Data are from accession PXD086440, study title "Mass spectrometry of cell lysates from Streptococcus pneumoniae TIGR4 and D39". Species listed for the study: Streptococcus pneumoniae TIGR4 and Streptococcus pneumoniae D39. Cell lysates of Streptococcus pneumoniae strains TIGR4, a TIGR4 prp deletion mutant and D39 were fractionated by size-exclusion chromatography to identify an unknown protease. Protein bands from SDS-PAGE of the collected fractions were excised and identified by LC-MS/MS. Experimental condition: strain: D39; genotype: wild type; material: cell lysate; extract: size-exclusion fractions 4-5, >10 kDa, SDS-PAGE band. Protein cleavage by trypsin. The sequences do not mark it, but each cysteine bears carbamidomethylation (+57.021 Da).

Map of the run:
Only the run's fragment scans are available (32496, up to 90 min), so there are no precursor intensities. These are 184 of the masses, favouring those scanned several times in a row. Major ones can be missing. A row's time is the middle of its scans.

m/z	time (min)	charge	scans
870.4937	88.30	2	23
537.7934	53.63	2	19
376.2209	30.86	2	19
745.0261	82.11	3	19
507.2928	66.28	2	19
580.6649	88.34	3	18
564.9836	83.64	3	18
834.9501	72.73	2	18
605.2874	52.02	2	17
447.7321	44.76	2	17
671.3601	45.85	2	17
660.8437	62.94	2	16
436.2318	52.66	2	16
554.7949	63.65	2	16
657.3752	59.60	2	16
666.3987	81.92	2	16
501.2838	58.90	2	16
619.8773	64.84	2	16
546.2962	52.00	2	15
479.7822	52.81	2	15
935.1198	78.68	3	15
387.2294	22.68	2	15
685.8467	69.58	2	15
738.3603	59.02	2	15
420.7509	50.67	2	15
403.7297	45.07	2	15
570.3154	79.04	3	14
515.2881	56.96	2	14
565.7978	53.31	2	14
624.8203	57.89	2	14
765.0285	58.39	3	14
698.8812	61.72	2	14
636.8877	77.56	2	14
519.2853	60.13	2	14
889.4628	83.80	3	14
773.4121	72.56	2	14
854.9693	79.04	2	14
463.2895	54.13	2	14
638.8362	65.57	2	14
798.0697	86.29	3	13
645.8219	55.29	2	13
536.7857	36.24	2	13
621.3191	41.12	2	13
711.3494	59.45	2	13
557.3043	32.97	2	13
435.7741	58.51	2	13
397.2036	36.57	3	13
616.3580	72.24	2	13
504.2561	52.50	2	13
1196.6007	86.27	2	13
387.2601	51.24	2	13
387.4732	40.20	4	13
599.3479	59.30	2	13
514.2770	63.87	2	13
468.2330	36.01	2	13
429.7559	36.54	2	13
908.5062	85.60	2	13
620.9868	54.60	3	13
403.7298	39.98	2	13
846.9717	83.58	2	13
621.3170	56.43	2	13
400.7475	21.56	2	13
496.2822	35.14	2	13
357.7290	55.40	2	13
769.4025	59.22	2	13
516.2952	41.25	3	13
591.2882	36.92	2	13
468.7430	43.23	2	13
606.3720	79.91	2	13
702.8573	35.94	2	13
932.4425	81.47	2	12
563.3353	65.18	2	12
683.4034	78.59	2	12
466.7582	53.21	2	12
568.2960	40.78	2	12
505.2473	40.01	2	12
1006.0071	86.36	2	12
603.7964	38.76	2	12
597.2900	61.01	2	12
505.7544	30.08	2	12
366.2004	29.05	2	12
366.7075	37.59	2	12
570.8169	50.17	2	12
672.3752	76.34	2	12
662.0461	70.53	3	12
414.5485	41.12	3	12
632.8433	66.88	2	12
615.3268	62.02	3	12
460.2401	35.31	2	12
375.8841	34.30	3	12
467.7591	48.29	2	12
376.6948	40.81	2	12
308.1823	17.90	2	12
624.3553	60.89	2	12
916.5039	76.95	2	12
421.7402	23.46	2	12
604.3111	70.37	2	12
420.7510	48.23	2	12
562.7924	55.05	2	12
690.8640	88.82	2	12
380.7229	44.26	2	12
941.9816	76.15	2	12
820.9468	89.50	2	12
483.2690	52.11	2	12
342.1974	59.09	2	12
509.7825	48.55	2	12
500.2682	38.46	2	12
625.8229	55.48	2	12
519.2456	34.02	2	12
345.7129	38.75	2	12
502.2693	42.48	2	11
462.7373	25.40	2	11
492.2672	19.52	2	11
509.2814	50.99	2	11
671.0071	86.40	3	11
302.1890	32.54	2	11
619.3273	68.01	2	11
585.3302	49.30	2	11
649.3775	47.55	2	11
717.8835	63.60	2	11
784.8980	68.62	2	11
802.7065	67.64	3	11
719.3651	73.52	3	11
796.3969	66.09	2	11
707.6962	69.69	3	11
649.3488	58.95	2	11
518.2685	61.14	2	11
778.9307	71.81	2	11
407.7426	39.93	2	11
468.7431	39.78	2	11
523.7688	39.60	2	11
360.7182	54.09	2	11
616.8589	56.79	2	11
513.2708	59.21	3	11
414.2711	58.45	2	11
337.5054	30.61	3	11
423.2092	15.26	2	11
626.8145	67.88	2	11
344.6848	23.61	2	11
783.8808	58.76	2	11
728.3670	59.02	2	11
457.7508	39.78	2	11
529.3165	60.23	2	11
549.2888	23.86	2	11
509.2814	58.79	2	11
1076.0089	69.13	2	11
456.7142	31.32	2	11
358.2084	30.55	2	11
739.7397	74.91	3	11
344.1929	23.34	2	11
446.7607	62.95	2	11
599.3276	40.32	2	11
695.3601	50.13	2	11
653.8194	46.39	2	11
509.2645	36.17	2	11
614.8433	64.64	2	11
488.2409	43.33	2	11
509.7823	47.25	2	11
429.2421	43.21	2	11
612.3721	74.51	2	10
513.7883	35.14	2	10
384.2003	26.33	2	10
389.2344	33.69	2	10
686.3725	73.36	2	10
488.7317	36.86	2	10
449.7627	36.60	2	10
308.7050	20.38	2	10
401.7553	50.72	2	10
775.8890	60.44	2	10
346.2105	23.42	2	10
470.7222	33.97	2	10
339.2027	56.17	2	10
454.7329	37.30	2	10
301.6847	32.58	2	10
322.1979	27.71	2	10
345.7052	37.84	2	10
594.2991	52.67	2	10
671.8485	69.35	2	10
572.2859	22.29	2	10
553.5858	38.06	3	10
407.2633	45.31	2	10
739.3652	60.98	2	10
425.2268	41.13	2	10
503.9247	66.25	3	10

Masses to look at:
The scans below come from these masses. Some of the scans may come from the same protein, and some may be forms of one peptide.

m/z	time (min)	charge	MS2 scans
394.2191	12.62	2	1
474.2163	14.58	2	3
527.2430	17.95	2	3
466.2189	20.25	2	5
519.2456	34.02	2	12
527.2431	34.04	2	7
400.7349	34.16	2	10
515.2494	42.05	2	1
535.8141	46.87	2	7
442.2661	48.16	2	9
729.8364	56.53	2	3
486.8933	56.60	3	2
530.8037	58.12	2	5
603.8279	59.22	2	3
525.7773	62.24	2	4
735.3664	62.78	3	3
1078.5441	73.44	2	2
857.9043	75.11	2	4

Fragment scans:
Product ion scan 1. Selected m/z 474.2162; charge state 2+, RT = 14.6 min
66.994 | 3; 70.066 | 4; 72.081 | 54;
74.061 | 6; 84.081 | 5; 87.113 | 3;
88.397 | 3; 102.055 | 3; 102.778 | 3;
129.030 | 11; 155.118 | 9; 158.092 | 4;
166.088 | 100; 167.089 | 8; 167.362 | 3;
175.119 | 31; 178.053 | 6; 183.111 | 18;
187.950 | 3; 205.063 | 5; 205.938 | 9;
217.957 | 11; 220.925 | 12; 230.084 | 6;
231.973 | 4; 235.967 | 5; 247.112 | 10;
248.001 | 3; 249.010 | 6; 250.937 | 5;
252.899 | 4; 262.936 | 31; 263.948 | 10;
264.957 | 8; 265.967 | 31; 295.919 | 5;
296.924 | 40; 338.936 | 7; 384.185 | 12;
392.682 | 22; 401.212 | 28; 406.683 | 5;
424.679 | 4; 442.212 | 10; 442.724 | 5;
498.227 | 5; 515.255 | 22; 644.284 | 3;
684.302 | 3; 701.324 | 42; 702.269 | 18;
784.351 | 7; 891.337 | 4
Candidate sequences: {"VM[+15.9949]GENPER": "99%"}
Protein: PTS system mannose-specific EIIAB component (manL, A0A0H2ZLY8)
Matched peaks:
66.994 | 3 [?]; 70.066 | 4 [imm P]; 72.081 | 54 [imm V];
74.061 | 6 [?]; 84.081 | 5 [?]; 87.113 | 3 [?];
88.397 | 3 [?]; 102.055 | 3 [imm E]; 102.778 | 3 [?];
129.030 | 11 [?]; 155.118 | 9 [?]; 158.092 | 4 [y1-NH3+];
166.088 | 100 [?]; 167.089 | 8 [?]; 167.362 | 3 [?];
175.119 | 31 [y1+]; 178.053 | 6 [?]; 183.111 | 18 [b2-CH4SO+];
187.950 | 3 [?]; 205.063 | 5 [?]; 205.938 | 9 [?];
217.957 | 11 [?]; 220.925 | 12 [?]; 230.084 | 6 [?];
231.973 | 4 [?]; 235.967 | 5 [?]; 247.112 | 10 [b2+];
248.001 | 3 [?]; 249.010 | 6 [?]; 250.937 | 5 [?];
252.899 | 4 [?]; 262.936 | 31 [?]; 263.948 | 10 [?];
264.957 | 8 [?]; 265.967 | 31 [?]; 295.919 | 5 [?];
296.924 | 40 [?]; 338.936 | 7 [?]; 384.185 | 12 [y3-NH3+];
392.682 | 22 [y7-CH4SO++]; 401.212 | 28 [y3+]; 406.683 | 5 [?];
424.679 | 4 [y7++]; 442.212 | 10 [?]; 442.724 | 5 [?];
498.227 | 5 [y4-NH3+]; 515.255 | 22 [y4+]; 644.284 | 3 [?];
684.302 | 3 [y6-NH3+]; 701.324 | 42 [y6+]; 702.269 | 18 [?];
784.351 | 7 [?]; 891.337 | 4 [?]

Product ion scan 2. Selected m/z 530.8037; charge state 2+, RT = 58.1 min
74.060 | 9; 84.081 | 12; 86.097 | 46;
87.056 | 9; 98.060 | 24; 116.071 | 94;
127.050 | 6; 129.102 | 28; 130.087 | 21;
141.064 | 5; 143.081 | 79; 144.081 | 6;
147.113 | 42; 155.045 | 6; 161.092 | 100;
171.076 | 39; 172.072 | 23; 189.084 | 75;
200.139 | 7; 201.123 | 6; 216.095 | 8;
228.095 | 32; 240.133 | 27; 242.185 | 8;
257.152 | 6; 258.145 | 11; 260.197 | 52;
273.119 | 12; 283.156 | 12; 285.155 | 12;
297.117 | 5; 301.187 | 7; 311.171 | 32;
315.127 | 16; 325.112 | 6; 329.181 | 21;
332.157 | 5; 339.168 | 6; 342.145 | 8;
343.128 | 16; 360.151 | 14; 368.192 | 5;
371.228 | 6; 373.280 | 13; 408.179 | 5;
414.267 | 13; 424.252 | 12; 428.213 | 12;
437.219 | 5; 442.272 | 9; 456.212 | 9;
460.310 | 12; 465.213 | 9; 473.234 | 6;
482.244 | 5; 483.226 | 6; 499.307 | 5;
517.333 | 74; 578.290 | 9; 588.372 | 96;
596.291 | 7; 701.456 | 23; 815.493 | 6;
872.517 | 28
Candidate sequences: {"STGNLAGSILK": "99%"}
Protein: N-acetylglucosamine-6-phosphate deacetylase (nagA, A0A0H2ZNU1)
Matched peaks:
74.060 | 9 [imm T]; 84.081 | 12 [imm K-NH3]; 86.097 | 46 [imm L/I];
87.056 | 9 [imm N]; 98.060 | 24 [?]; 116.071 | 94 [?];
127.050 | 6 [?]; 129.102 | 28 [y1-H2O+]; 130.087 | 21 [y1-NH3+];
141.064 | 5 [?]; 143.081 | 79 [?]; 144.081 | 6 [?];
147.113 | 42 [y1+]; 155.045 | 6 [?]; 161.092 | 100 [a2+];
171.076 | 39 [b2-H2O+]; 172.072 | 23 [internal GN]; 189.084 | 75 [b2+];
200.139 | 7 [?]; 201.123 | 6 [internal SI]; 216.095 | 8 [internal AGS];
228.095 | 32 [b3-H2O+]; 240.133 | 27 [internal GSI-H2O]; 242.185 | 8 [y2-H2O+];
257.152 | 6 [?]; 258.145 | 11 [internal GSI]; 260.197 | 52 [y2+];
273.119 | 12 [internal TGN]; 283.156 | 12 [?]; 285.155 | 12 [internal GNL];
297.117 | 5 [?]; 301.187 | 7 [?]; 311.171 | 32 [?];
315.127 | 16 [?]; 325.112 | 6 [?]; 329.181 | 21 [internal LAGS];
332.157 | 5 [a4+]; 339.168 | 6 [?]; 342.145 | 8 [b4-H2O+];
343.128 | 16 [b4-NH3+]; 360.151 | 14 [b4+]; 368.192 | 5 [?];
371.228 | 6 [internal GSIL]; 373.280 | 13 [y3+]; 408.179 | 5 [?];
414.267 | 13 [?]; 424.252 | 12 [?]; 428.213 | 12 [?];
437.219 | 5 [?]; 442.272 | 9 [?]; 456.212 | 9 [b5-NH3+];
460.310 | 12 [y4+]; 465.213 | 9 [?]; 473.234 | 6 [b5+];
482.244 | 5 [?]; 483.226 | 6 [?]; 499.307 | 5 [?];
517.333 | 74 [y5+]; 578.290 | 9 [?]; 588.372 | 96 [y6+];
596.291 | 7 [?]; 701.456 | 23 [y7+]; 815.493 | 6 [y8+];
872.517 | 28 [y9+]

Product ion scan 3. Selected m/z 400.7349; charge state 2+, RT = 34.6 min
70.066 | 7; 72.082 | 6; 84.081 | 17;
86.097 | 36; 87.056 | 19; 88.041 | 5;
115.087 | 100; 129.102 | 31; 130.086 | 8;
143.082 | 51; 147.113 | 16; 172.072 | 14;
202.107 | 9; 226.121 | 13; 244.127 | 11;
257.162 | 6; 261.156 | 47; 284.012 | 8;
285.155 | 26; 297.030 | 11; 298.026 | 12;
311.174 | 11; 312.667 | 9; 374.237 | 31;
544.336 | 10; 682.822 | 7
Candidate sequences: {"AANGLLNK": "99%"}
Protein: N-acetylglucosamine-6-phosphate deacetylase (nagA, A0A0H2ZNU1)
Matched peaks:
70.066 | 7 [?]; 72.082 | 6 [?]; 84.081 | 17 [imm K-NH3];
86.097 | 36 [imm L/I]; 87.056 | 19 [imm N]; 88.041 | 5 [?];
115.087 | 100 [a2+]; 129.102 | 31 [y1-H2O+]; 130.086 | 8 [y1-NH3+];
143.082 | 51 [b2+]; 147.113 | 16 [y1+]; 172.072 | 14 [internal NG];
202.107 | 9 [?]; 226.121 | 13 [?]; 244.127 | 11 [y2-NH3+];
257.162 | 6 [?]; 261.156 | 47 [y2+]; 284.012 | 8 [?];
285.155 | 26 [internal NGL]; 297.030 | 11 [?]; 298.026 | 12 [?];
311.174 | 11 [?]; 312.667 | 9 [?]; 374.237 | 31 [y3+];
544.336 | 10 [?]; 682.822 | 7 [?]

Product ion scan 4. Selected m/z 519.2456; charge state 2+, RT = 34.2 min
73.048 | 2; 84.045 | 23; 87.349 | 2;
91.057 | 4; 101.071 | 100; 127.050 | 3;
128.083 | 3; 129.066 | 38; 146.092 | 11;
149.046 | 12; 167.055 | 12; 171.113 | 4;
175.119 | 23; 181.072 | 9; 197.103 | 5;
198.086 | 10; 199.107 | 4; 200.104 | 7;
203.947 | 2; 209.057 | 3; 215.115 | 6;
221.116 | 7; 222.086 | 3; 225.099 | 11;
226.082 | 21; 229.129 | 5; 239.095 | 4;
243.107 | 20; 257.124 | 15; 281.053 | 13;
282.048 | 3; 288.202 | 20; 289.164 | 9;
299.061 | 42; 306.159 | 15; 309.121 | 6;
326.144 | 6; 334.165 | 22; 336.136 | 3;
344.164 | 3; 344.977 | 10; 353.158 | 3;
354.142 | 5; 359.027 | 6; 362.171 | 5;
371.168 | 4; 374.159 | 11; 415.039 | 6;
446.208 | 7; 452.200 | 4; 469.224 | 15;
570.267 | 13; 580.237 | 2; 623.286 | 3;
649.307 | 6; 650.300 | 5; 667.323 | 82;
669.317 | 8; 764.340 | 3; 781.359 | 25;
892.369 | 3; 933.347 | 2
Candidate sequences: {"GAQNPTYMR": "99%"}
Protein: N-acetylglucosamine-6-phosphate deacetylase (nagA, A0A0H2ZNU1)
Matched peaks:
73.048 | 2 [?]; 84.045 | 23 [imm Q-NH3]; 87.349 | 2 [?];
91.057 | 4 [?]; 101.071 | 100 [a2+]; 127.050 | 3 [?];
128.083 | 3 [?]; 129.066 | 38 [b2+]; 146.092 | 11 [?];
149.046 | 12 [?]; 167.055 | 12 [?]; 171.113 | 4 [internal PT-CO];
175.119 | 23 [y1+]; 181.072 | 9 [?]; 197.103 | 5 [?];
198.086 | 10 [?]; 199.107 | 4 [internal PT]; 200.104 | 7 [internal AQ];
203.947 | 2 [?]; 209.057 | 3 [?]; 215.115 | 6 [internal QN-CO];
221.116 | 7 [?]; 222.086 | 3 [?]; 225.099 | 11 [?];
226.082 | 21 [?]; 229.129 | 5 [a3+]; 239.095 | 4 [?];
243.107 | 20 [internal QN]; 257.124 | 15 [b3+]; 281.053 | 13 [?];
282.048 | 3 [?]; 288.202 | 20 [?]; 289.164 | 9 [?];
299.061 | 42 [?]; 306.159 | 15 [y2+]; 309.121 | 6 [?];
326.144 | 6 [?]; 334.165 | 22 [y5++]; 336.136 | 3 [?];
344.164 | 3 [?]; 344.977 | 10 [?]; 353.158 | 3 [b4-H2O+];
354.142 | 5 [b4-NH3+]; 359.027 | 6 [?]; 362.171 | 5 [internal PTY];
371.168 | 4 [b4+]; 374.159 | 11 [?]; 415.039 | 6 [?];
446.208 | 7 [y7-H2O++]; 452.200 | 4 [y3-NH3+]; 469.224 | 15 [y3+];
570.267 | 13 [y4+]; 580.237 | 2 [?]; 623.286 | 3 [?];
649.307 | 6 [y5-H2O+]; 650.300 | 5 [y5-NH3+]; 667.323 | 82 [y5+];
669.317 | 8 [?]; 764.340 | 3 [y6-NH3+]; 781.359 | 25 [y6+];
892.369 | 3 [?]; 933.347 | 2 [?]

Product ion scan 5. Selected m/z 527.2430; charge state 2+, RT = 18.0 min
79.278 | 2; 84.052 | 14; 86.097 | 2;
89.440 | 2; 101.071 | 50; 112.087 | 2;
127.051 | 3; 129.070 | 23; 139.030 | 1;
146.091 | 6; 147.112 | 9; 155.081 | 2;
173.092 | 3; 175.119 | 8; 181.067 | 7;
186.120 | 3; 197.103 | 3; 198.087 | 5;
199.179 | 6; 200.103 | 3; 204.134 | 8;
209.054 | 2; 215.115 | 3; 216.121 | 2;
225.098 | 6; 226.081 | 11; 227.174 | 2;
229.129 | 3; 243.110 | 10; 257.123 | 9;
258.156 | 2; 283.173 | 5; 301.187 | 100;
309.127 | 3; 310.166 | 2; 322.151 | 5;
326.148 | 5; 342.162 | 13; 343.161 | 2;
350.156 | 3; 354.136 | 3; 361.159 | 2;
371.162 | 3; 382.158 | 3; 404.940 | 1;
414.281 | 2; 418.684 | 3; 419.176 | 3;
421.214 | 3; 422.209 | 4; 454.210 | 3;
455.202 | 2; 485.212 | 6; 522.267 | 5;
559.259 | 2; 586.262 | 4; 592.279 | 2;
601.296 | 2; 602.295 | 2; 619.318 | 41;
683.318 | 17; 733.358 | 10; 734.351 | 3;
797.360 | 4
Compared with scan 4, this peptide measures about 15.99 Da heavier. The peaks in common include that scan's b3+, b4+ and y1+. Shifted by that mass, divided by the ion's charge: that scan's y2+ to 322.151, y3+ to 485.212, y4+ to 586.262, y5+ to 683.318, y5++ to 342.162.
Candidate sequences: {"GAQNPTYM[+15.9949]R": "99%"}
Protein: N-acetylglucosamine-6-phosphate deacetylase (nagA, A0A0H2ZNU1)
Matched peaks:
79.278 | 2 [?]; 84.052 | 14 [?]; 86.097 | 2 [?];
89.440 | 2 [?]; 101.071 | 50 [a2+]; 112.087 | 2 [imm R-NH3];
127.051 | 3 [?]; 129.070 | 23 [?]; 139.030 | 1 [?];
146.091 | 6 [?]; 147.112 | 9 [?]; 155.081 | 2 [?];
173.092 | 3 [?]; 175.119 | 8 [y1+]; 181.067 | 7 [?];
186.120 | 3 [?]; 197.103 | 3 [?]; 198.087 | 5 [?];
199.179 | 6 [?]; 200.103 | 3 [?]; 204.134 | 8 [?];
209.054 | 2 [?]; 215.115 | 3 [?]; 216.121 | 2 [?];
225.098 | 6 [?]; 226.081 | 11 [?]; 227.174 | 2 [?];
229.129 | 3 [a3+]; 243.110 | 10 [?]; 257.123 | 9 [b3+];
258.156 | 2 [y2-CH4SO+]; 283.173 | 5 [?]; 301.187 | 100 [?];
309.127 | 3 [?]; 310.166 | 2 [?]; 322.151 | 5 [y2+];
326.148 | 5 [?]; 342.162 | 13 [y5++]; 343.161 | 2 [?];
350.156 | 3 [?]; 354.136 | 3 [b4-NH3+]; 361.159 | 2 [?];
371.162 | 3 [b4+]; 382.158 | 3 [?]; 404.940 | 1 [?];
414.281 | 2 [?]; 418.684 | 3 [?]; 419.176 | 3 [?];
421.214 | 3 [y3-CH4SO+]; 422.209 | 4 [?]; 454.210 | 3 [y7-H2O++];
455.202 | 2 [?]; 485.212 | 6 [y3+]; 522.267 | 5 [y4-CH4SO+];
559.259 | 2 [?]; 586.262 | 4 [y4+]; 592.279 | 2 [?];
601.296 | 2 [?]; 602.295 | 2 [?]; 619.318 | 41 [y5-CH4SO+];
683.318 | 17 [y5+]; 733.358 | 10 [y6-CH4SO+]; 734.351 | 3 [?];
797.360 | 4 [y6+]

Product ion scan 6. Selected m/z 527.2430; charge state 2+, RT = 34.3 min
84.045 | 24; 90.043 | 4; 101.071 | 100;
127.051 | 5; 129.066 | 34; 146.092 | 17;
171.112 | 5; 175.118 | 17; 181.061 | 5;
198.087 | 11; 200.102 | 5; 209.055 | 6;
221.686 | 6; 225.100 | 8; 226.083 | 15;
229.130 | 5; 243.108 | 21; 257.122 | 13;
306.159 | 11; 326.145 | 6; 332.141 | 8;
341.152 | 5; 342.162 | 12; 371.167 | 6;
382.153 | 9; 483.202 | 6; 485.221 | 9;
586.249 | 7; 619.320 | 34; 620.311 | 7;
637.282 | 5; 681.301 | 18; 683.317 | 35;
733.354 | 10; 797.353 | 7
The same precursor as scan 5, but 16 min later. Shared peaks include scan 5's b3+, b4+, y1+, y3+, y5+, y5++ and y6+.
Candidate sequences: {"GAQNPTYM[+15.9949]R": "99%"}
Protein: N-acetylglucosamine-6-phosphate deacetylase (nagA, A0A0H2ZNU1)
Matched peaks:
84.045 | 24 [imm Q-NH3]; 90.043 | 4 [?]; 101.071 | 100 [a2+];
127.051 | 5 [?]; 129.066 | 34 [b2+]; 146.092 | 17 [?];
171.112 | 5 [?]; 175.118 | 17 [y1+]; 181.061 | 5 [?];
198.087 | 11 [?]; 200.102 | 5 [internal AQ]; 209.055 | 6 [?];
221.686 | 6 [?]; 225.100 | 8 [?]; 226.083 | 15 [?];
229.130 | 5 [a3+]; 243.108 | 21 [internal QN]; 257.122 | 13 [b3+];
306.159 | 11 [?]; 326.145 | 6 [?]; 332.141 | 8 [?];
341.152 | 5 [?]; 342.162 | 12 [y5++]; 371.167 | 6 [b4+];
382.153 | 9 [?]; 483.202 | 6 [?]; 485.221 | 9 [y3+];
586.249 | 7 [?]; 619.320 | 34 [y5-CH4SO+]; 620.311 | 7 [?];
637.282 | 5 [?]; 681.301 | 18 [?]; 683.317 | 35 [y5+];
733.354 | 10 [?]; 797.353 | 7 [y6+]

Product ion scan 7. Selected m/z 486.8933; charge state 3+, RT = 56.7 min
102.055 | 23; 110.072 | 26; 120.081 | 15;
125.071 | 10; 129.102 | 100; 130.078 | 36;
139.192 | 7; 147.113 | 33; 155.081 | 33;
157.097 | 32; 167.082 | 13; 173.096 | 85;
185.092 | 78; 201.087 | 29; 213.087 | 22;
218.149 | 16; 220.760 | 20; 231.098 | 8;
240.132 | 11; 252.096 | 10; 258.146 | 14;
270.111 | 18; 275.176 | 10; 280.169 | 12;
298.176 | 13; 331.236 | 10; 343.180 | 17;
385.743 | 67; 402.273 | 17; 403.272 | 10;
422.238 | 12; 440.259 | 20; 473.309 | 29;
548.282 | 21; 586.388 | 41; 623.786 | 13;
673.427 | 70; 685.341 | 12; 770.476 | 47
Candidate sequences: {"DPGVEEFHSWQK": "99%"}
Protein: N-acetylglucosamine-6-phosphate deacetylase (nagA, A0A0H2ZNU1)
Matched peaks:
102.055 | 23 [imm E]; 110.072 | 26 [imm H]; 120.081 | 15 [imm F];
125.071 | 10 [?]; 129.102 | 100 [y1-H2O+]; 130.078 | 36 [?];
139.192 | 7 [?]; 147.113 | 33 [y1+]; 155.081 | 33 [?];
157.097 | 32 [?]; 167.082 | 13 [?]; 173.096 | 85 [?];
185.092 | 78 [a2+]; 201.087 | 29 [?]; 213.087 | 22 [b2+];
218.149 | 16 [?]; 220.760 | 20 [?]; 231.098 | 8 [?];
240.132 | 11 [?]; 252.096 | 10 [b3-H2O+]; 258.146 | 14 [y2-NH3+];
270.111 | 18 [b3+]; 275.176 | 10 [y2+]; 280.169 | 12 [?];
298.176 | 13 [?]; 331.236 | 10 [?]; 343.180 | 17 [y5++];
385.743 | 67 [?]; 402.273 | 17 [?]; 403.272 | 10 [?];
422.238 | 12 [?]; 440.259 | 20 [?]; 473.309 | 29 [?];
548.282 | 21 [y4+]; 586.388 | 41 [?]; 623.786 | 13 [y10++];
673.427 | 70 [?]; 685.341 | 12 [y5+]; 770.476 | 47 [?]
Probable second peptide in the scan: AEPSIAALAK/2 at m/z 485.78, with 201.087 b2+, 218.149 y2+, 331.236 y3+, 402.273 y4+, 473.309 y5+, 673.427 y7+, 770.476 y8+

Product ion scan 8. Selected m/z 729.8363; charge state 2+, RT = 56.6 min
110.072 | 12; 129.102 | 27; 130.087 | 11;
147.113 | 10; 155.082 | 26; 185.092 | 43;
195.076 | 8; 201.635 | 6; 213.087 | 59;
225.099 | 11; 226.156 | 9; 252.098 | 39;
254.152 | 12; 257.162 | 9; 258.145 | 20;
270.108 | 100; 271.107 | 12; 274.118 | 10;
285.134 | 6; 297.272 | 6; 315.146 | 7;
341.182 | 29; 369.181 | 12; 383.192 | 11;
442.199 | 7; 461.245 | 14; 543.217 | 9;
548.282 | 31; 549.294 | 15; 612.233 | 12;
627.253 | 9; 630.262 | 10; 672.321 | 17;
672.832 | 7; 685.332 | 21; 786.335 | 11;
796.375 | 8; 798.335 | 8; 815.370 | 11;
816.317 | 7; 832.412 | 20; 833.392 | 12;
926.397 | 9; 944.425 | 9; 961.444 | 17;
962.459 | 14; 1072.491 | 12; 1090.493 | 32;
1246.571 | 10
The same neutral mass as scan 7, in a different charge state and at about the same time. The peaks in common include that scan's b2+, b3+, y1+, y4+ and y5+.
Candidate sequences: {"DPGVEEFHSWQK": "99%"}
Protein: N-acetylglucosamine-6-phosphate deacetylase (nagA, A0A0H2ZNU1)
Matched peaks:
110.072 | 12 [imm H]; 129.102 | 27 [y1-H2O+]; 130.087 | 11 [y1-NH3+];
147.113 | 10 [y1+]; 155.082 | 26 [internal PG]; 185.092 | 43 [a2+];
195.076 | 8 [b2-H2O+]; 201.635 | 6 [?]; 213.087 | 59 [b2+];
225.099 | 11 [internal HS]; 226.156 | 9 [?]; 252.098 | 39 [b3-H2O+];
254.152 | 12 [?]; 257.162 | 9 [y2-H2O+]; 258.145 | 20 [y2-NH3+];
270.108 | 100 [b3+]; 271.107 | 12 [?]; 274.118 | 10 [internal SW];
285.134 | 6 [internal FH]; 297.272 | 6 [?]; 315.146 | 7 [internal WQ];
341.182 | 29 [a4+]; 369.181 | 12 [b4+]; 383.192 | 11 [internal PGVE];
442.199 | 7 [?]; 461.245 | 14 [y3+]; 543.217 | 9 [internal EEFH];
548.282 | 31 [y4+]; 549.294 | 15 [?]; 612.233 | 12 [?];
627.253 | 9 [b6+]; 630.262 | 10 [?]; 672.321 | 17 [y11++];
672.832 | 7 [?]; 685.332 | 21 [y5+]; 786.335 | 11 [?];
796.375 | 8 [?]; 798.335 | 8 [?]; 815.370 | 11 [y6-NH3+];
816.317 | 7 [?]; 832.412 | 20 [y6+]; 833.392 | 12 [?];
926.397 | 9 [?]; 944.425 | 9 [y7-NH3+]; 961.444 | 17 [y7+];
962.459 | 14 [?]; 1072.491 | 12 [y8-H2O+]; 1090.493 | 32 [y8+];
1246.571 | 10 [y10+]

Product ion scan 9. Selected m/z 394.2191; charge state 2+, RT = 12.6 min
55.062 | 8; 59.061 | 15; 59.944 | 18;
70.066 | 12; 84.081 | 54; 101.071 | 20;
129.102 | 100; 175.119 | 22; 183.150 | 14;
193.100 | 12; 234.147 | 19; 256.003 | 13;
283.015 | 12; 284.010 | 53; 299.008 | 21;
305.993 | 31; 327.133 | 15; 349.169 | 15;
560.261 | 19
Candidate sequences: {"KVPNDSK": "90%"}
Protein: PTS system mannose-specific EIIAB component (manL, A0A0H2ZLY8)
Matched peaks:
55.062 | 8 [?]; 59.061 | 15 [?]; 59.944 | 18 [?];
70.066 | 12 [imm P]; 84.081 | 54 [imm K-NH3]; 101.071 | 20 [?];
129.102 | 100 [y1-H2O+]; 175.119 | 22 [?]; 183.150 | 14 [?];
193.100 | 12 [?]; 234.147 | 19 [y2+]; 256.003 | 13 [?];
283.015 | 12 [?]; 284.010 | 53 [?]; 299.008 | 21 [?];
305.993 | 31 [?]; 327.133 | 15 [?]; 349.169 | 15 [y3+];
560.261 | 19 [y5+]

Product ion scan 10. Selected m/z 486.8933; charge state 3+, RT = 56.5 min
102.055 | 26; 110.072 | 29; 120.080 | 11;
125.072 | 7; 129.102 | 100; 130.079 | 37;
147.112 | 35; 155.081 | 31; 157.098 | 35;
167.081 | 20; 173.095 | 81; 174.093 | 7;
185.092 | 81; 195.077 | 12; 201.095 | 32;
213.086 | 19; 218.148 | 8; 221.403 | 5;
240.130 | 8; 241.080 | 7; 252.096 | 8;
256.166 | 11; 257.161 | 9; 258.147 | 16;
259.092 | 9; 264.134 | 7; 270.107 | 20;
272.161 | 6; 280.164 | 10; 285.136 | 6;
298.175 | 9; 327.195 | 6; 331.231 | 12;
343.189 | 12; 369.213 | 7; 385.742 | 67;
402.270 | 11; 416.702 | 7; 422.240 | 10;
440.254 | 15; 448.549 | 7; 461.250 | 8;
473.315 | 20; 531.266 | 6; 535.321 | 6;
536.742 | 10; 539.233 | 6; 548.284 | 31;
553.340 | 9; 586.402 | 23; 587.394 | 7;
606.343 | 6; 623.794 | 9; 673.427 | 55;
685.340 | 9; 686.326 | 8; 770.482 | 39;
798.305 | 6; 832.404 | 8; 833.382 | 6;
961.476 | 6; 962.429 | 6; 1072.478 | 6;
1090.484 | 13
Same precursor as scan 7 and at about the same time. Recurring here: that scan's b2+, b3+, y1+, y4+, y5+ and y10++.
Candidate sequences: {"DPGVEEFHSWQK": "99%"}
Protein: N-acetylglucosamine-6-phosphate deacetylase (nagA, A0A0H2ZNU1)
Matched peaks:
102.055 | 26 [imm E]; 110.072 | 29 [imm H]; 120.080 | 11 [imm F];
125.072 | 7 [?]; 129.102 | 100 [y1-H2O+]; 130.079 | 37 [?];
147.112 | 35 [y1+]; 155.081 | 31 [?]; 157.098 | 35 [?];
167.081 | 20 [?]; 173.095 | 81 [?]; 174.093 | 7 [?];
185.092 | 81 [a2+]; 195.077 | 12 [b2-H2O+]; 201.095 | 32 [?];
213.086 | 19 [b2+]; 218.148 | 8 [?]; 221.403 | 5 [?];
240.130 | 8 [?]; 241.080 | 7 [?]; 252.096 | 8 [b3-H2O+];
256.166 | 11 [?]; 257.161 | 9 [y2-H2O+]; 258.147 | 16 [y2-NH3+];
259.092 | 9 [?]; 264.134 | 7 [?]; 270.107 | 20 [b3+];
272.161 | 6 [?]; 280.164 | 10 [?]; 285.136 | 6 [?];
298.175 | 9 [?]; 327.195 | 6 [?]; 331.231 | 12 [?];
343.189 | 12 [?]; 369.213 | 7 [?]; 385.742 | 67 [?];
402.270 | 11 [?]; 416.702 | 7 [y6++]; 422.240 | 10 [?];
440.254 | 15 [?]; 448.549 | 7 [y11+++]; 461.250 | 8 [y3+];
473.315 | 20 [?]; 531.266 | 6 [?]; 535.321 | 6 [?];
536.742 | 10 [y8-H2O++]; 539.233 | 6 [internal HSWQ]; 548.284 | 31 [y4+];
553.340 | 9 [?]; 586.402 | 23 [?]; 587.394 | 7 [?];
606.343 | 6 [?]; 623.794 | 9 [y10++]; 673.427 | 55 [?];
685.340 | 9 [y5+]; 686.326 | 8 [?]; 770.482 | 39 [?];
798.305 | 6 [?]; 832.404 | 8 [y6+]; 833.382 | 6 [?];
961.476 | 6 [?]; 962.429 | 6 [?]; 1072.478 | 6 [y8-H2O+];
1090.484 | 13 [y8+]

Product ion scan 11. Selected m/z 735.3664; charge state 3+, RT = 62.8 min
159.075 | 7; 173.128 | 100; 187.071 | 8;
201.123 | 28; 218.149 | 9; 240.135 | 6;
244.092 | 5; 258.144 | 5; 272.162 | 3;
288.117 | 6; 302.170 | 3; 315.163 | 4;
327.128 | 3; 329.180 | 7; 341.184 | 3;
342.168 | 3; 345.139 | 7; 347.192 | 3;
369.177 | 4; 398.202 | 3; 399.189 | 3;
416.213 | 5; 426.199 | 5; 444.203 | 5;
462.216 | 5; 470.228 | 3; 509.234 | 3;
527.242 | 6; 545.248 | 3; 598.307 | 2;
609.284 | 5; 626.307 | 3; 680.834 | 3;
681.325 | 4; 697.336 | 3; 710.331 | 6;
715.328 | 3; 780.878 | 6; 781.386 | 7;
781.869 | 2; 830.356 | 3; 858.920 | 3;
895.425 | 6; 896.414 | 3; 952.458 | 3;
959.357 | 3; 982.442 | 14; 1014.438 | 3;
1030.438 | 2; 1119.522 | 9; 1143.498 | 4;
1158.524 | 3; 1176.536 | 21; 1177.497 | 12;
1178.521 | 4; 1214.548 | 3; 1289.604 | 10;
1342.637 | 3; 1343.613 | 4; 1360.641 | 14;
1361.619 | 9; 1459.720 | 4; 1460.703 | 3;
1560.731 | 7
Candidate sequences: {"TVTGEGVTVALGHSNATFDEAK": "99%"}
Protein: N-acetylglucosamine-6-phosphate deacetylase (nagA, A0A0H2ZNU1)
Matched peaks:
159.075 | 7 [internal TG]; 173.128 | 100 [a2+]; 187.071 | 8 [internal GE];
201.123 | 28 [b2+]; 218.149 | 9 [y2+]; 240.135 | 6 [internal VTG-H2O];
244.092 | 5 [internal GEG]; 258.144 | 5 [internal VTG]; 272.162 | 3 [?];
288.117 | 6 [internal TGE]; 302.170 | 3 [b3+]; 315.163 | 4 [?];
327.128 | 3 [?]; 329.180 | 7 [y3-H2O+]; 341.184 | 3 [b4-H2O+];
342.168 | 3 [?]; 345.139 | 7 [internal TGEG]; 347.192 | 3 [y3+];
369.177 | 4 [?]; 398.202 | 3 [?]; 399.189 | 3 [?];
416.213 | 5 [?]; 426.199 | 5 [?]; 444.203 | 5 [y4-H2O+];
462.216 | 5 [y4+]; 470.228 | 3 [b5-H2O+]; 509.234 | 3 [?];
527.242 | 6 [b6-H2O+]; 545.248 | 3 [b6+]; 598.307 | 2 [?];
609.284 | 5 [y5+]; 626.307 | 3 [b7-H2O+]; 680.834 | 3 [y13++];
681.325 | 4 [?]; 697.336 | 3 [?]; 710.331 | 6 [y6+];
715.328 | 3 [?]; 780.878 | 6 [y15++]; 781.386 | 7 [y7+];
781.869 | 2 [?]; 830.356 | 3 [?]; 858.920 | 3 [y17++];
895.425 | 6 [y8+]; 896.414 | 3 [?]; 952.458 | 3 [?];
959.357 | 3 [?]; 982.442 | 14 [y9+]; 1014.438 | 3 [?];
1030.438 | 2 [?]; 1119.522 | 9 [y10+]; 1143.498 | 4 [?];
1158.524 | 3 [y11-H2O+]; 1176.536 | 21 [y11+]; 1177.497 | 12 [?];
1178.521 | 4 [?]; 1214.548 | 3 [?]; 1289.604 | 10 [y12+];
1342.637 | 3 [y13-H2O+]; 1343.613 | 4 [y13-NH3+]; 1360.641 | 14 [y13+];
1361.619 | 9 [?]; 1459.720 | 4 [y14+]; 1460.703 | 3 [?];
1560.731 | 7 [?]

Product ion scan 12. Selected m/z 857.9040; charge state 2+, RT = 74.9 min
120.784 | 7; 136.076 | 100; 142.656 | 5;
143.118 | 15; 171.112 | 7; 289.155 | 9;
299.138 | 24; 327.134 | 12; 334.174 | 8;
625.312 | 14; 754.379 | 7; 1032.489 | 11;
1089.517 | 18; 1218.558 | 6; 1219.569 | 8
Candidate sequences: {"GIYYEGPYFTETFK": "90%"}
Protein: N-acetylglucosamine-6-phosphate deacetylase (nagA, A0A0H2ZNU1)
Matched peaks:
120.784 | 7 [?]; 136.076 | 100 [imm Y]; 142.656 | 5 [?];
143.118 | 15 [a2+]; 171.112 | 7 [b2+]; 289.155 | 9 [?];
299.138 | 24 [internal YY-CO]; 327.134 | 12 [internal YY]; 334.174 | 8 [b3+];
625.312 | 14 [y5+]; 754.379 | 7 [y6-H2O+]; 1032.489 | 11 [y8+];
1089.517 | 18 [y9+]; 1218.558 | 6 [y10+]; 1219.569 | 8 [y10+ isotope]

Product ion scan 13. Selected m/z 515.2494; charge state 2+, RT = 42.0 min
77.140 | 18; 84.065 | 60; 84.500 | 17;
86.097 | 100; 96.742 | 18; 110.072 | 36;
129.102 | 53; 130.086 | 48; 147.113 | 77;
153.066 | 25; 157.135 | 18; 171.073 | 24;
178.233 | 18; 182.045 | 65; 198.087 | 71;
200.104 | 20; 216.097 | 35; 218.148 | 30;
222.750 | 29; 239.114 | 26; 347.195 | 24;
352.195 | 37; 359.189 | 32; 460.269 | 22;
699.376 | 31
Candidate sequences: no peptide assigned

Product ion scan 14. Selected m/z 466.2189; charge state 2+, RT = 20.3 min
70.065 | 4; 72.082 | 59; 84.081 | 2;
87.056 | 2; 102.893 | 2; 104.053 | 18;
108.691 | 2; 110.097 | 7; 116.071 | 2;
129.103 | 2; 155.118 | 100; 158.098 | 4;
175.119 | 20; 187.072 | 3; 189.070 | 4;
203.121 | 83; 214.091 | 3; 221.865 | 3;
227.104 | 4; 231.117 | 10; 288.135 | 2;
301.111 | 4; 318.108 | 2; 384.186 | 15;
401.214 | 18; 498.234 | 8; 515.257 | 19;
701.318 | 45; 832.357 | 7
Against scan 1, the neutral mass is about 15.99 Da lighter. Shared peaks include scan 1's y1+, y3+, y4+ and y6+. Moved by the same mass: that scan's b2+ to 231.117.
Candidate sequences: {"VMGENPER": "99%"}
Protein: PTS system mannose-specific EIIAB component (manL, A0A0H2ZLY8)
Matched peaks:
70.065 | 4 [imm P]; 72.082 | 59 [imm V]; 84.081 | 2 [?];
87.056 | 2 [imm N]; 102.893 | 2 [?]; 104.053 | 18 [imm M];
108.691 | 2 [?]; 110.097 | 7 [?]; 116.071 | 2 [?];
129.103 | 2 [?]; 155.118 | 100 [?]; 158.098 | 4 [?];
175.119 | 20 [y1+]; 187.072 | 3 [internal GE]; 189.070 | 4 [internal MG];
203.121 | 83 [a2+]; 214.091 | 3 [?]; 221.865 | 3 [?];
227.104 | 4 [internal PE]; 231.117 | 10 [b2+]; 288.135 | 2 [b3+];
301.111 | 4 [internal GEN]; 318.108 | 2 [?]; 384.186 | 15 [y3-NH3+];
401.214 | 18 [y3+]; 498.234 | 8 [y4-NH3+]; 515.257 | 19 [y4+];
701.318 | 45 [y6+]; 832.357 | 7 [y7+]

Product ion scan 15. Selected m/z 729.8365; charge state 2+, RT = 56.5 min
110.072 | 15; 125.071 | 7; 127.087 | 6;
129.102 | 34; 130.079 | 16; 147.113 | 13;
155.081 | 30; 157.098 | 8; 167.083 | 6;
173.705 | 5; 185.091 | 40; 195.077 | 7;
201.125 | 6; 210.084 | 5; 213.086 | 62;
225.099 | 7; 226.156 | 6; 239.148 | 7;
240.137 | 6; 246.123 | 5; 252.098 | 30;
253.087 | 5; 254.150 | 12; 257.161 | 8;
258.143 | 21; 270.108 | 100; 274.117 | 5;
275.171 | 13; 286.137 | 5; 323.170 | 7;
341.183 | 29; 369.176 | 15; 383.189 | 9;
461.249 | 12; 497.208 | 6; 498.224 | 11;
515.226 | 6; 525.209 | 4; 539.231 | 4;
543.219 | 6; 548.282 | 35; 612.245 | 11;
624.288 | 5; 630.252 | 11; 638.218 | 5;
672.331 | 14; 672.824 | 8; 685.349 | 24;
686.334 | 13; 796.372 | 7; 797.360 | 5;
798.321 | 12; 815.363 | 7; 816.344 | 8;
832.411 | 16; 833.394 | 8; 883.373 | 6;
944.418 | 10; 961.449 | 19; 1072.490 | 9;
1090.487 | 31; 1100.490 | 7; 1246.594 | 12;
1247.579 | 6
The same neutral mass as scan 7, at another charge and at about the same time. Recurring here: scan 7's b2+, b3+, y1+, y2+, y4+ and y5+.
Candidate sequences: {"DPGVEEFHSWQK": "99%"}
Protein: N-acetylglucosamine-6-phosphate deacetylase (nagA, A0A0H2ZNU1)
Matched peaks:
110.072 | 15 [imm H]; 125.071 | 7 [?]; 127.087 | 6 [internal PG-CO];
129.102 | 34 [y1-H2O+]; 130.079 | 16 [?]; 147.113 | 13 [y1+];
155.081 | 30 [internal PG]; 157.098 | 8 [internal GV]; 167.083 | 6 [?];
173.705 | 5 [?]; 185.091 | 40 [a2+]; 195.077 | 7 [b2-H2O+];
201.125 | 6 [?]; 210.084 | 5 [?]; 213.086 | 62 [b2+];
225.099 | 7 [internal HS]; 226.156 | 6 [?]; 239.148 | 7 [?];
240.137 | 6 [?]; 246.123 | 5 [internal SW-CO]; 252.098 | 30 [b3-H2O+];
253.087 | 5 [?]; 254.150 | 12 [internal PGV]; 257.161 | 8 [y2-H2O+];
258.143 | 21 [y2-NH3+]; 270.108 | 100 [b3+]; 274.117 | 5 [internal SW];
275.171 | 13 [y2+]; 286.137 | 5 [?]; 323.170 | 7 [?];
341.183 | 29 [a4+]; 369.176 | 15 [b4+]; 383.189 | 9 [internal PGVE];
461.249 | 12 [y3+]; 497.208 | 6 [?]; 498.224 | 11 [b5+];
515.226 | 6 [?]; 525.209 | 4 [?]; 539.231 | 4 [?];
543.219 | 6 [internal EEFH]; 548.282 | 35 [y4+]; 612.245 | 11 [?];
624.288 | 5 [?]; 630.252 | 11 [?]; 638.218 | 5 [?];
672.331 | 14 [y11++]; 672.824 | 8 [?]; 685.349 | 24 [y5+];
686.334 | 13 [?]; 796.372 | 7 [?]; 797.360 | 5 [?];
798.321 | 12 [?]; 815.363 | 7 [?]; 816.344 | 8 [?];
832.411 | 16 [y6+]; 833.394 | 8 [?]; 883.373 | 6 [?];
944.418 | 10 [y7-NH3+]; 961.449 | 19 [y7+]; 1072.490 | 9 [y8-H2O+];
1090.487 | 31 [y8+]; 1100.490 | 7 [?]; 1246.594 | 12 [y10+];
1247.579 | 6 [?]

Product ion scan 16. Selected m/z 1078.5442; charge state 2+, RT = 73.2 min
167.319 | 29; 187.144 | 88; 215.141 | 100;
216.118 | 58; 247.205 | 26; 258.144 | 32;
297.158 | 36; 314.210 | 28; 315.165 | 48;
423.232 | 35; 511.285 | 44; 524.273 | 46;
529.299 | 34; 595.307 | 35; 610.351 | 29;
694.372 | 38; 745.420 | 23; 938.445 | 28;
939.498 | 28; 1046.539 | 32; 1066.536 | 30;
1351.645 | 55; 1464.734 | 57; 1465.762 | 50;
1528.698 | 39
Candidate sequences: {"TLVNTVLSM[+15.9949]DKEDVATFEK": "99%"}
Protein: PTS system mannose-specific EIIAB component (manL, A0A0H2ZLY8)
Matched peaks:
167.319 | 29 [?]; 187.144 | 88 [a2+]; 215.141 | 100 [b2+];
216.118 | 58 [?]; 247.205 | 26 [?]; 258.144 | 32 [y2-H2O+];
297.158 | 36 [?]; 314.210 | 28 [b3+]; 315.165 | 48 [internal VNT];
423.232 | 35 [?]; 511.285 | 44 [b5-H2O+]; 524.273 | 46 [y4+];
529.299 | 34 [b5+]; 595.307 | 35 [y5+]; 610.351 | 29 [b6-H2O+];
694.372 | 38 [y6+]; 745.420 | 23 [?]; 938.445 | 28 [y8+];
939.498 | 28 [?]; 1046.539 | 32 [p-CH4SO++]; 1066.536 | 30 [y9+];
1351.645 | 55 [?]; 1464.734 | 57 [?]; 1465.762 | 50 [?];
1528.698 | 39 [y13+]

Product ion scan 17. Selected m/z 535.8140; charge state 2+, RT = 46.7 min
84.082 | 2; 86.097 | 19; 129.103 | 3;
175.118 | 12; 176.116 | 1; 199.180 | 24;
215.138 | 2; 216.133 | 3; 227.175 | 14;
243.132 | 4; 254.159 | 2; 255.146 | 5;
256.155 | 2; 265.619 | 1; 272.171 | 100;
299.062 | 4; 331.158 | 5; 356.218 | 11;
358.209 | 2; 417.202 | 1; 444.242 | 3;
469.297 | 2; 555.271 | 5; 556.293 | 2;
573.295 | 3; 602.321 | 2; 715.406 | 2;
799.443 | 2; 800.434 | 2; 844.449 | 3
Candidate sequences: {"LIEISKDPR": "99%"}
Protein: PTS system mannose-specific EIIAB component (manL, A0A0H2ZLY8)
Matched peaks:
84.082 | 2 [imm K-NH3]; 86.097 | 19 [imm L/I]; 129.103 | 3 [?];
175.118 | 12 [y1+]; 176.116 | 1 [?]; 199.180 | 24 [a2+];
215.138 | 2 [internal IE-CO]; 216.133 | 3 [internal SK]; 227.175 | 14 [b2+];
243.132 | 4 [internal IE]; 254.159 | 2 [y2-H2O+]; 255.146 | 5 [y2-NH3+];
256.155 | 2 [?]; 265.619 | 1 [?]; 272.171 | 100 [y2+];
299.062 | 4 [?]; 331.158 | 5 [internal SKD]; 356.218 | 11 [b3+];
358.209 | 2 [y6++]; 417.202 | 1 [?]; 444.242 | 3 [internal ISKD];
469.297 | 2 [b4+]; 555.271 | 5 [?]; 556.293 | 2 [?];
573.295 | 3 [?]; 602.321 | 2 [y5+]; 715.406 | 2 [y6+];
799.443 | 2 [b7+]; 800.434 | 2 [?]; 844.449 | 3 [y7+]

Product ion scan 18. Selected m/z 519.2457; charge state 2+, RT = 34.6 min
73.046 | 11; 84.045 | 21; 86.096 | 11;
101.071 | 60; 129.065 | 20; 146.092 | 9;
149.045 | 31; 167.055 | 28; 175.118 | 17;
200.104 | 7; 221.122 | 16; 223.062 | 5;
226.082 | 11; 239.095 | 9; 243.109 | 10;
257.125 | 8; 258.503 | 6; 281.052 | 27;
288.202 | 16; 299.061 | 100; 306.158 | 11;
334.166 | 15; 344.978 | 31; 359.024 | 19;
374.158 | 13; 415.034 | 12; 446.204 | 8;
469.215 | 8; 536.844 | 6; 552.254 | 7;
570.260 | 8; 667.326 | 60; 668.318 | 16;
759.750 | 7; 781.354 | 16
The same precursor as scan 4 and at about the same time. Recurring here: that scan's b3+, y1+, y2+, y3+, y4+, y5+, y5++ and y6+.
Candidate sequences: {"GAQNPTYMR": "99%"}
Protein: N-acetylglucosamine-6-phosphate deacetylase (nagA, A0A0H2ZNU1)
Matched peaks:
73.046 | 11 [?]; 84.045 | 21 [imm Q-NH3]; 86.096 | 11 [?];
101.071 | 60 [a2+]; 129.065 | 20 [b2+]; 146.092 | 9 [?];
149.045 | 31 [?]; 167.055 | 28 [?]; 175.118 | 17 [y1+];
200.104 | 7 [?]; 221.122 | 16 [?]; 223.062 | 5 [?];
226.082 | 11 [?]; 239.095 | 9 [?]; 243.109 | 10 [?];
257.125 | 8 [b3+]; 258.503 | 6 [?]; 281.052 | 27 [?];
288.202 | 16 [?]; 299.061 | 100 [?]; 306.158 | 11 [y2+];
334.166 | 15 [y5++]; 344.978 | 31 [?]; 359.024 | 19 [?];
374.158 | 13 [?]; 415.034 | 12 [?]; 446.204 | 8 [y7-H2O++];
469.215 | 8 [y3+]; 536.844 | 6 [?]; 552.254 | 7 [y4-H2O+];
570.260 | 8 [y4+]; 667.326 | 60 [y5+]; 668.318 | 16 [?];
759.750 | 7 [?]; 781.354 | 16 [y6+]

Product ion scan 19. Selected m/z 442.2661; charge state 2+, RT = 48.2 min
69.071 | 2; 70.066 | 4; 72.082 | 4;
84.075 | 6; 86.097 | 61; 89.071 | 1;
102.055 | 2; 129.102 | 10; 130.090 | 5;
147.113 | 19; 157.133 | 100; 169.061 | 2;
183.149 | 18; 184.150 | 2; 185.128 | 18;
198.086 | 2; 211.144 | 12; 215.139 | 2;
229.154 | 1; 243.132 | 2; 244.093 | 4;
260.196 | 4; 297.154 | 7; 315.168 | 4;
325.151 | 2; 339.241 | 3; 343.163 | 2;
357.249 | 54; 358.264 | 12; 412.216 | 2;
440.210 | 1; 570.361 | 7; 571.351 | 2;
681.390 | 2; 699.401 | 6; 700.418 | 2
Candidate sequences: {"AIEGGVPIK": "99%"}
Protein: PTS system mannose-specific EIIAB component (manL, A0A0H2ZLY8)
Matched peaks:
69.071 | 2 [?]; 70.066 | 4 [imm P]; 72.082 | 4 [imm V];
84.075 | 6 [?]; 86.097 | 61 [imm L/I]; 89.071 | 1 [?];
102.055 | 2 [imm E]; 129.102 | 10 [y1-H2O+]; 130.090 | 5 [?];
147.113 | 19 [y1+]; 157.133 | 100 [a2+]; 169.061 | 2 [?];
183.149 | 18 [internal PI-CO]; 184.150 | 2 [?]; 185.128 | 18 [b2+];
198.086 | 2 [?]; 211.144 | 12 [internal PI]; 215.139 | 2 [internal IE-CO];
229.154 | 1 [?]; 243.132 | 2 [internal IE]; 244.093 | 4 [internal EGG];
260.196 | 4 [y2+]; 297.154 | 7 [?]; 315.168 | 4 [?];
325.151 | 2 [?]; 339.241 | 3 [y3-H2O+]; 343.163 | 2 [internal EGGV];
357.249 | 54 [y3+]; 358.264 | 12 [?]; 412.216 | 2 [?];
440.210 | 1 [?]; 570.361 | 7 [y6+]; 571.351 | 2 [?];
681.390 | 2 [y7-H2O+]; 699.401 | 6 [y7+]; 700.418 | 2 [?]

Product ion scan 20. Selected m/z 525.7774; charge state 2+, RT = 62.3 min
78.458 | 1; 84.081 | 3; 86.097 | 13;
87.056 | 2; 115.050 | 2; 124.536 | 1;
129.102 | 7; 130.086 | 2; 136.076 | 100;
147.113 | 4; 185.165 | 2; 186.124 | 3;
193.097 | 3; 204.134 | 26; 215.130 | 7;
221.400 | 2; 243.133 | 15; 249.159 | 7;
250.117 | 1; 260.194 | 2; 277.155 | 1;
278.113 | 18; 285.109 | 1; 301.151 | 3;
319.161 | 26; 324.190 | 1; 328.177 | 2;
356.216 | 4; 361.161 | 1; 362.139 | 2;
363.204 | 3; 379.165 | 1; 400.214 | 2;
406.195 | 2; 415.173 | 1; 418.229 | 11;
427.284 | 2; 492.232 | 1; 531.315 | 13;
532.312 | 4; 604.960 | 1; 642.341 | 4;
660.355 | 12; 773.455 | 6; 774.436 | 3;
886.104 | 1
Candidate sequences: {"GGYLELVDGK": "99%"}
Protein: N-acetylglucosamine-6-phosphate deacetylase (nagA, A0A0H2ZNU1)
Matched peaks:
78.458 | 1 [?]; 84.081 | 3 [imm K-NH3]; 86.097 | 13 [imm L/I];
87.056 | 2 [a2+]; 115.050 | 2 [b2+]; 124.536 | 1 [?];
129.102 | 7 [y1-H2O+]; 130.086 | 2 [y1-NH3+]; 136.076 | 100 [imm Y];
147.113 | 4 [y1+]; 185.165 | 2 [?]; 186.124 | 3 [y2-H2O+];
193.097 | 3 [?]; 204.134 | 26 [y2+]; 215.130 | 7 [?];
221.400 | 2 [?]; 243.133 | 15 [internal LE]; 249.159 | 7 [internal YL-CO];
250.117 | 1 [a3+]; 260.194 | 2 [?]; 277.155 | 1 [internal YL];
278.113 | 18 [b3+]; 285.109 | 1 [?]; 301.151 | 3 [y3-H2O+];
319.161 | 26 [y3+]; 324.190 | 1 [?]; 328.177 | 2 [?];
356.216 | 4 [internal LEL]; 361.161 | 1 [?]; 362.139 | 2 [?];
363.204 | 3 [?]; 379.165 | 1 [?]; 400.214 | 2 [y4-H2O+];
406.195 | 2 [internal YLE]; 415.173 | 1 [?]; 418.229 | 11 [y4+];
427.284 | 2 [?]; 492.232 | 1 [?]; 531.315 | 13 [y5+];
532.312 | 4 [?]; 604.960 | 1 [?]; 642.341 | 4 [y6-H2O+];
660.355 | 12 [y6+]; 773.455 | 6 [?]; 774.436 | 3 [?];
886.104 | 1 [?]

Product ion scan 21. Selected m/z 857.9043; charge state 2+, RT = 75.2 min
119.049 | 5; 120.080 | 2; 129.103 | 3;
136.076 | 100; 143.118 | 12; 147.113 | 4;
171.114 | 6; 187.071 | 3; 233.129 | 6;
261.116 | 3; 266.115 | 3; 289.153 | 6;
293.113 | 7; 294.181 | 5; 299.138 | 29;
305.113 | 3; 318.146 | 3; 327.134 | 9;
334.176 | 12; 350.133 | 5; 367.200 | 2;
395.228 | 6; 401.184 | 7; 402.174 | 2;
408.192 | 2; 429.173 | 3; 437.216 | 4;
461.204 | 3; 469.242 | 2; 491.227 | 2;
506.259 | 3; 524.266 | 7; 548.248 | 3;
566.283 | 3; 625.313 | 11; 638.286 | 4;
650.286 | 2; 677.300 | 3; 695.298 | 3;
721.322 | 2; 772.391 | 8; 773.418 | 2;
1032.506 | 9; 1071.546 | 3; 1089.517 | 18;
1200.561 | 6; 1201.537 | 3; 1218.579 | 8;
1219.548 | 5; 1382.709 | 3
The same precursor as scan 12 and at about the same time. The peaks in common include that scan's b2+, b3+, y5+, y8+, y9+ and y10+.
Candidate sequences: {"GIYYEGPYFTETFK": "99%"}
Protein: N-acetylglucosamine-6-phosphate deacetylase (nagA, A0A0H2ZNU1)
Matched peaks:
119.049 | 5 [?]; 120.080 | 2 [imm F]; 129.103 | 3 [y1-H2O+];
136.076 | 100 [imm Y]; 143.118 | 12 [a2+]; 147.113 | 4 [y1+];
171.114 | 6 [b2+]; 187.071 | 3 [internal EG]; 233.129 | 6 [?];
261.116 | 3 [?]; 266.115 | 3 [?]; 289.153 | 6 [?];
293.113 | 7 [internal YE]; 294.181 | 5 [y2+]; 299.138 | 29 [internal YY-CO];
305.113 | 3 [?]; 318.146 | 3 [internal GPY]; 327.134 | 9 [internal YY];
334.176 | 12 [b3+]; 350.133 | 5 [internal YEG]; 367.200 | 2 [?];
395.228 | 6 [y3+]; 401.184 | 7 [?]; 402.174 | 2 [?];
408.192 | 2 [internal PYF]; 429.173 | 3 [?]; 437.216 | 4 [?];
461.204 | 3 [?]; 469.242 | 2 [?]; 491.227 | 2 [?];
506.259 | 3 [y4-H2O+]; 524.266 | 7 [y4+]; 548.248 | 3 [?];
566.283 | 3 [?]; 625.313 | 11 [y5+]; 638.286 | 4 [internal PYFTE];
650.286 | 2 [?]; 677.300 | 3 [?]; 695.298 | 3 [?];
721.322 | 2 [?]; 772.391 | 8 [y6+]; 773.418 | 2 [?];
1032.506 | 9 [y8+]; 1071.546 | 3 [?]; 1089.517 | 18 [y9+];
1200.561 | 6 [y10-H2O+]; 1201.537 | 3 [y10-NH3+]; 1218.579 | 8 [y10+];
1219.548 | 5 [?]; 1382.709 | 3 [?]

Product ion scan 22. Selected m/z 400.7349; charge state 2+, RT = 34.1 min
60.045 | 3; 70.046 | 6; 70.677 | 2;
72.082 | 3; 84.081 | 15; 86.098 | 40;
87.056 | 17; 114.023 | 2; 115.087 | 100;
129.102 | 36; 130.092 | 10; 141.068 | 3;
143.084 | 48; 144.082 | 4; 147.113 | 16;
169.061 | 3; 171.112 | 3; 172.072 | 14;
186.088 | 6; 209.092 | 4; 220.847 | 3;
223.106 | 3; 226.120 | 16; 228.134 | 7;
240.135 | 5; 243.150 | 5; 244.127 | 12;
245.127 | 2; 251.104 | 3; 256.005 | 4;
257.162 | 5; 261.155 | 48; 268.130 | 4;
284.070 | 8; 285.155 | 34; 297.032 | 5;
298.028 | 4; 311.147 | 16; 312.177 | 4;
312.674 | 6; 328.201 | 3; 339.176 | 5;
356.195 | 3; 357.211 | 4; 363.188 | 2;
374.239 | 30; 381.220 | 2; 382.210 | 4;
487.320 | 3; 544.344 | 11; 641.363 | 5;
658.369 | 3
The same precursor as scan 3 and at about the same time. Shared peaks include scan 3's b2+, y1+, y2+ and y3+.
Candidate sequences: {"AANGLLNK": "99%"}
Protein: N-acetylglucosamine-6-phosphate deacetylase (nagA, A0A0H2ZNU1)
Matched peaks:
60.045 | 3 [?]; 70.046 | 6 [?]; 70.677 | 2 [?];
72.082 | 3 [?]; 84.081 | 15 [imm K-NH3]; 86.098 | 40 [imm L/I];
87.056 | 17 [imm N]; 114.023 | 2 [?]; 115.087 | 100 [a2+];
129.102 | 36 [y1-H2O+]; 130.092 | 10 [?]; 141.068 | 3 [?];
143.084 | 48 [b2+]; 144.082 | 4 [?]; 147.113 | 16 [y1+];
169.061 | 3 [?]; 171.112 | 3 [internal GL]; 172.072 | 14 [internal NG];
186.088 | 6 [internal AN]; 209.092 | 4 [?]; 220.847 | 3 [?];
223.106 | 3 [?]; 226.120 | 16 [?]; 228.134 | 7 [internal LN];
240.135 | 5 [?]; 243.150 | 5 [?]; 244.127 | 12 [y2-NH3+];
245.127 | 2 [?]; 251.104 | 3 [?]; 256.005 | 4 [?];
257.162 | 5 [?]; 261.155 | 48 [y2+]; 268.130 | 4 [?];
284.070 | 8 [?]; 285.155 | 34 [internal NGL]; 297.032 | 5 [?];
298.028 | 4 [?]; 311.147 | 16 [?]; 312.177 | 4 [?];
312.674 | 6 [?]; 328.201 | 3 [?]; 339.176 | 5 [?];
356.195 | 3 [internal ANGL]; 357.211 | 4 [y3-NH3+]; 363.188 | 2 [?];
374.239 | 30 [y3+]; 381.220 | 2 [?]; 382.210 | 4 [?];
487.320 | 3 [y4+]; 544.344 | 11 [y5+]; 641.363 | 5 [y6-NH3+];
658.369 | 3 [?]

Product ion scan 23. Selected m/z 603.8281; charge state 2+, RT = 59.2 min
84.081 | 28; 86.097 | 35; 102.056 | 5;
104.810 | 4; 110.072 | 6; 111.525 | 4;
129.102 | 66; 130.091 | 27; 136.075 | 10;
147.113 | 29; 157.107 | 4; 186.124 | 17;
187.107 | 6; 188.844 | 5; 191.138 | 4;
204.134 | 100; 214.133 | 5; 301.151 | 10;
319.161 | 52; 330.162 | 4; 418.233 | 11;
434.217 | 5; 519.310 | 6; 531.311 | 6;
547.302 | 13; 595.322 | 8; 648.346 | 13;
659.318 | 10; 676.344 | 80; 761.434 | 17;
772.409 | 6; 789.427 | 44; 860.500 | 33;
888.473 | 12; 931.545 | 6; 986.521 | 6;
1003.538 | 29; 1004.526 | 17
Relative to scan 20, the neutral mass is about 156.10 Da heavier. Recurring here: that scan's y1+, y2+, y3+, y4+ and y5+. Moved by the same mass: scan 20's b3+ to 434.217 (b4+ here).
Candidate sequences: {"RGGYLELVDGK": "99%"}
Protein: N-acetylglucosamine-6-phosphate deacetylase (nagA, A0A0H2ZNU1)
Matched peaks:
84.081 | 28 [imm K-NH3]; 86.097 | 35 [imm L/I]; 102.056 | 5 [imm E];
104.810 | 4 [?]; 110.072 | 6 [?]; 111.525 | 4 [?];
129.102 | 66 [y1-H2O+]; 130.091 | 27 [?]; 136.075 | 10 [imm Y];
147.113 | 29 [y1+]; 157.107 | 4 [?]; 186.124 | 17 [y2-H2O+];
187.107 | 6 [y2-NH3+]; 188.844 | 5 [?]; 191.138 | 4 [?];
204.134 | 100 [y2+]; 214.133 | 5 [b2+]; 301.151 | 10 [y3-H2O+];
319.161 | 52 [y3+]; 330.162 | 4 [b6-NH3++]; 418.233 | 11 [y4+];
434.217 | 5 [b4+]; 519.310 | 6 [a5+]; 531.311 | 6 [y5+];
547.302 | 13 [b5+]; 595.322 | 8 [p-NH3++]; 648.346 | 13 [a6+];
659.318 | 10 [b6-NH3+]; 676.344 | 80 [b6+]; 761.434 | 17 [a7+];
772.409 | 6 [b7-NH3+]; 789.427 | 44 [b7+]; 860.500 | 33 [?];
888.473 | 12 [?]; 931.545 | 6 [?]; 986.521 | 6 [?];
1003.538 | 29 [b9+]; 1004.526 | 17 [?]

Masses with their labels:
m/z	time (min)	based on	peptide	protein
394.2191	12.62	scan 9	KVPNDSK	manL
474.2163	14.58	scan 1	VM[+15.9949]GENPER	manL
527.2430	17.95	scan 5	GAQNPTYM[+15.9949]R	nagA
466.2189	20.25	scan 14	VMGENPER	manL
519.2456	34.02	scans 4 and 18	GAQNPTYMR	nagA
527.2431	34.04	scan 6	GAQNPTYM[+15.9949]R	nagA
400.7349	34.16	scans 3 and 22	AANGLLNK	nagA
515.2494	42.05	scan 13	unassigned	-
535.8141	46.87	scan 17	LIEISKDPR	manL
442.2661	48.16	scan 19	AIEGGVPIK	manL
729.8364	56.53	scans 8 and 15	DPGVEEFHSWQK	nagA
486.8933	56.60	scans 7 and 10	DPGVEEFHSWQK	nagA
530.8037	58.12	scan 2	STGNLAGSILK	nagA
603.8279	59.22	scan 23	RGGYLELVDGK	nagA
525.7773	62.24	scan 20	GGYLELVDGK	nagA
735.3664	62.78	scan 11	TVTGEGVTVALGHSNATFDEAK	nagA
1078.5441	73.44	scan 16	TLVNTVLSM[+15.9949]DKEDVATFEK	manL
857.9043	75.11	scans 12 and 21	GIYYEGPYFTETFK	nagA

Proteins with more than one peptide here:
- Scans 1, 9, 14, 16, 17 and 19: 5 peptides of PTS system mannose-specific EIIAB component (manL, A0A0H2ZLY8). These scans cover residues 80-87, 231-239, 258-266, 280-298 and 310-316 of its 329 residues.
- Scans 2, 3, 4, 5, 6, 7, 8, 10, 11, 12, 15, 18, 20, 21, 22 and 23: 8 peptides of N-acetylglucosamine-6-phosphate deacetylase (nagA, A0A0H2ZNU1). These scans cover residues 18-28, 124-166, 182-203 and 303-313 of its 383 residues.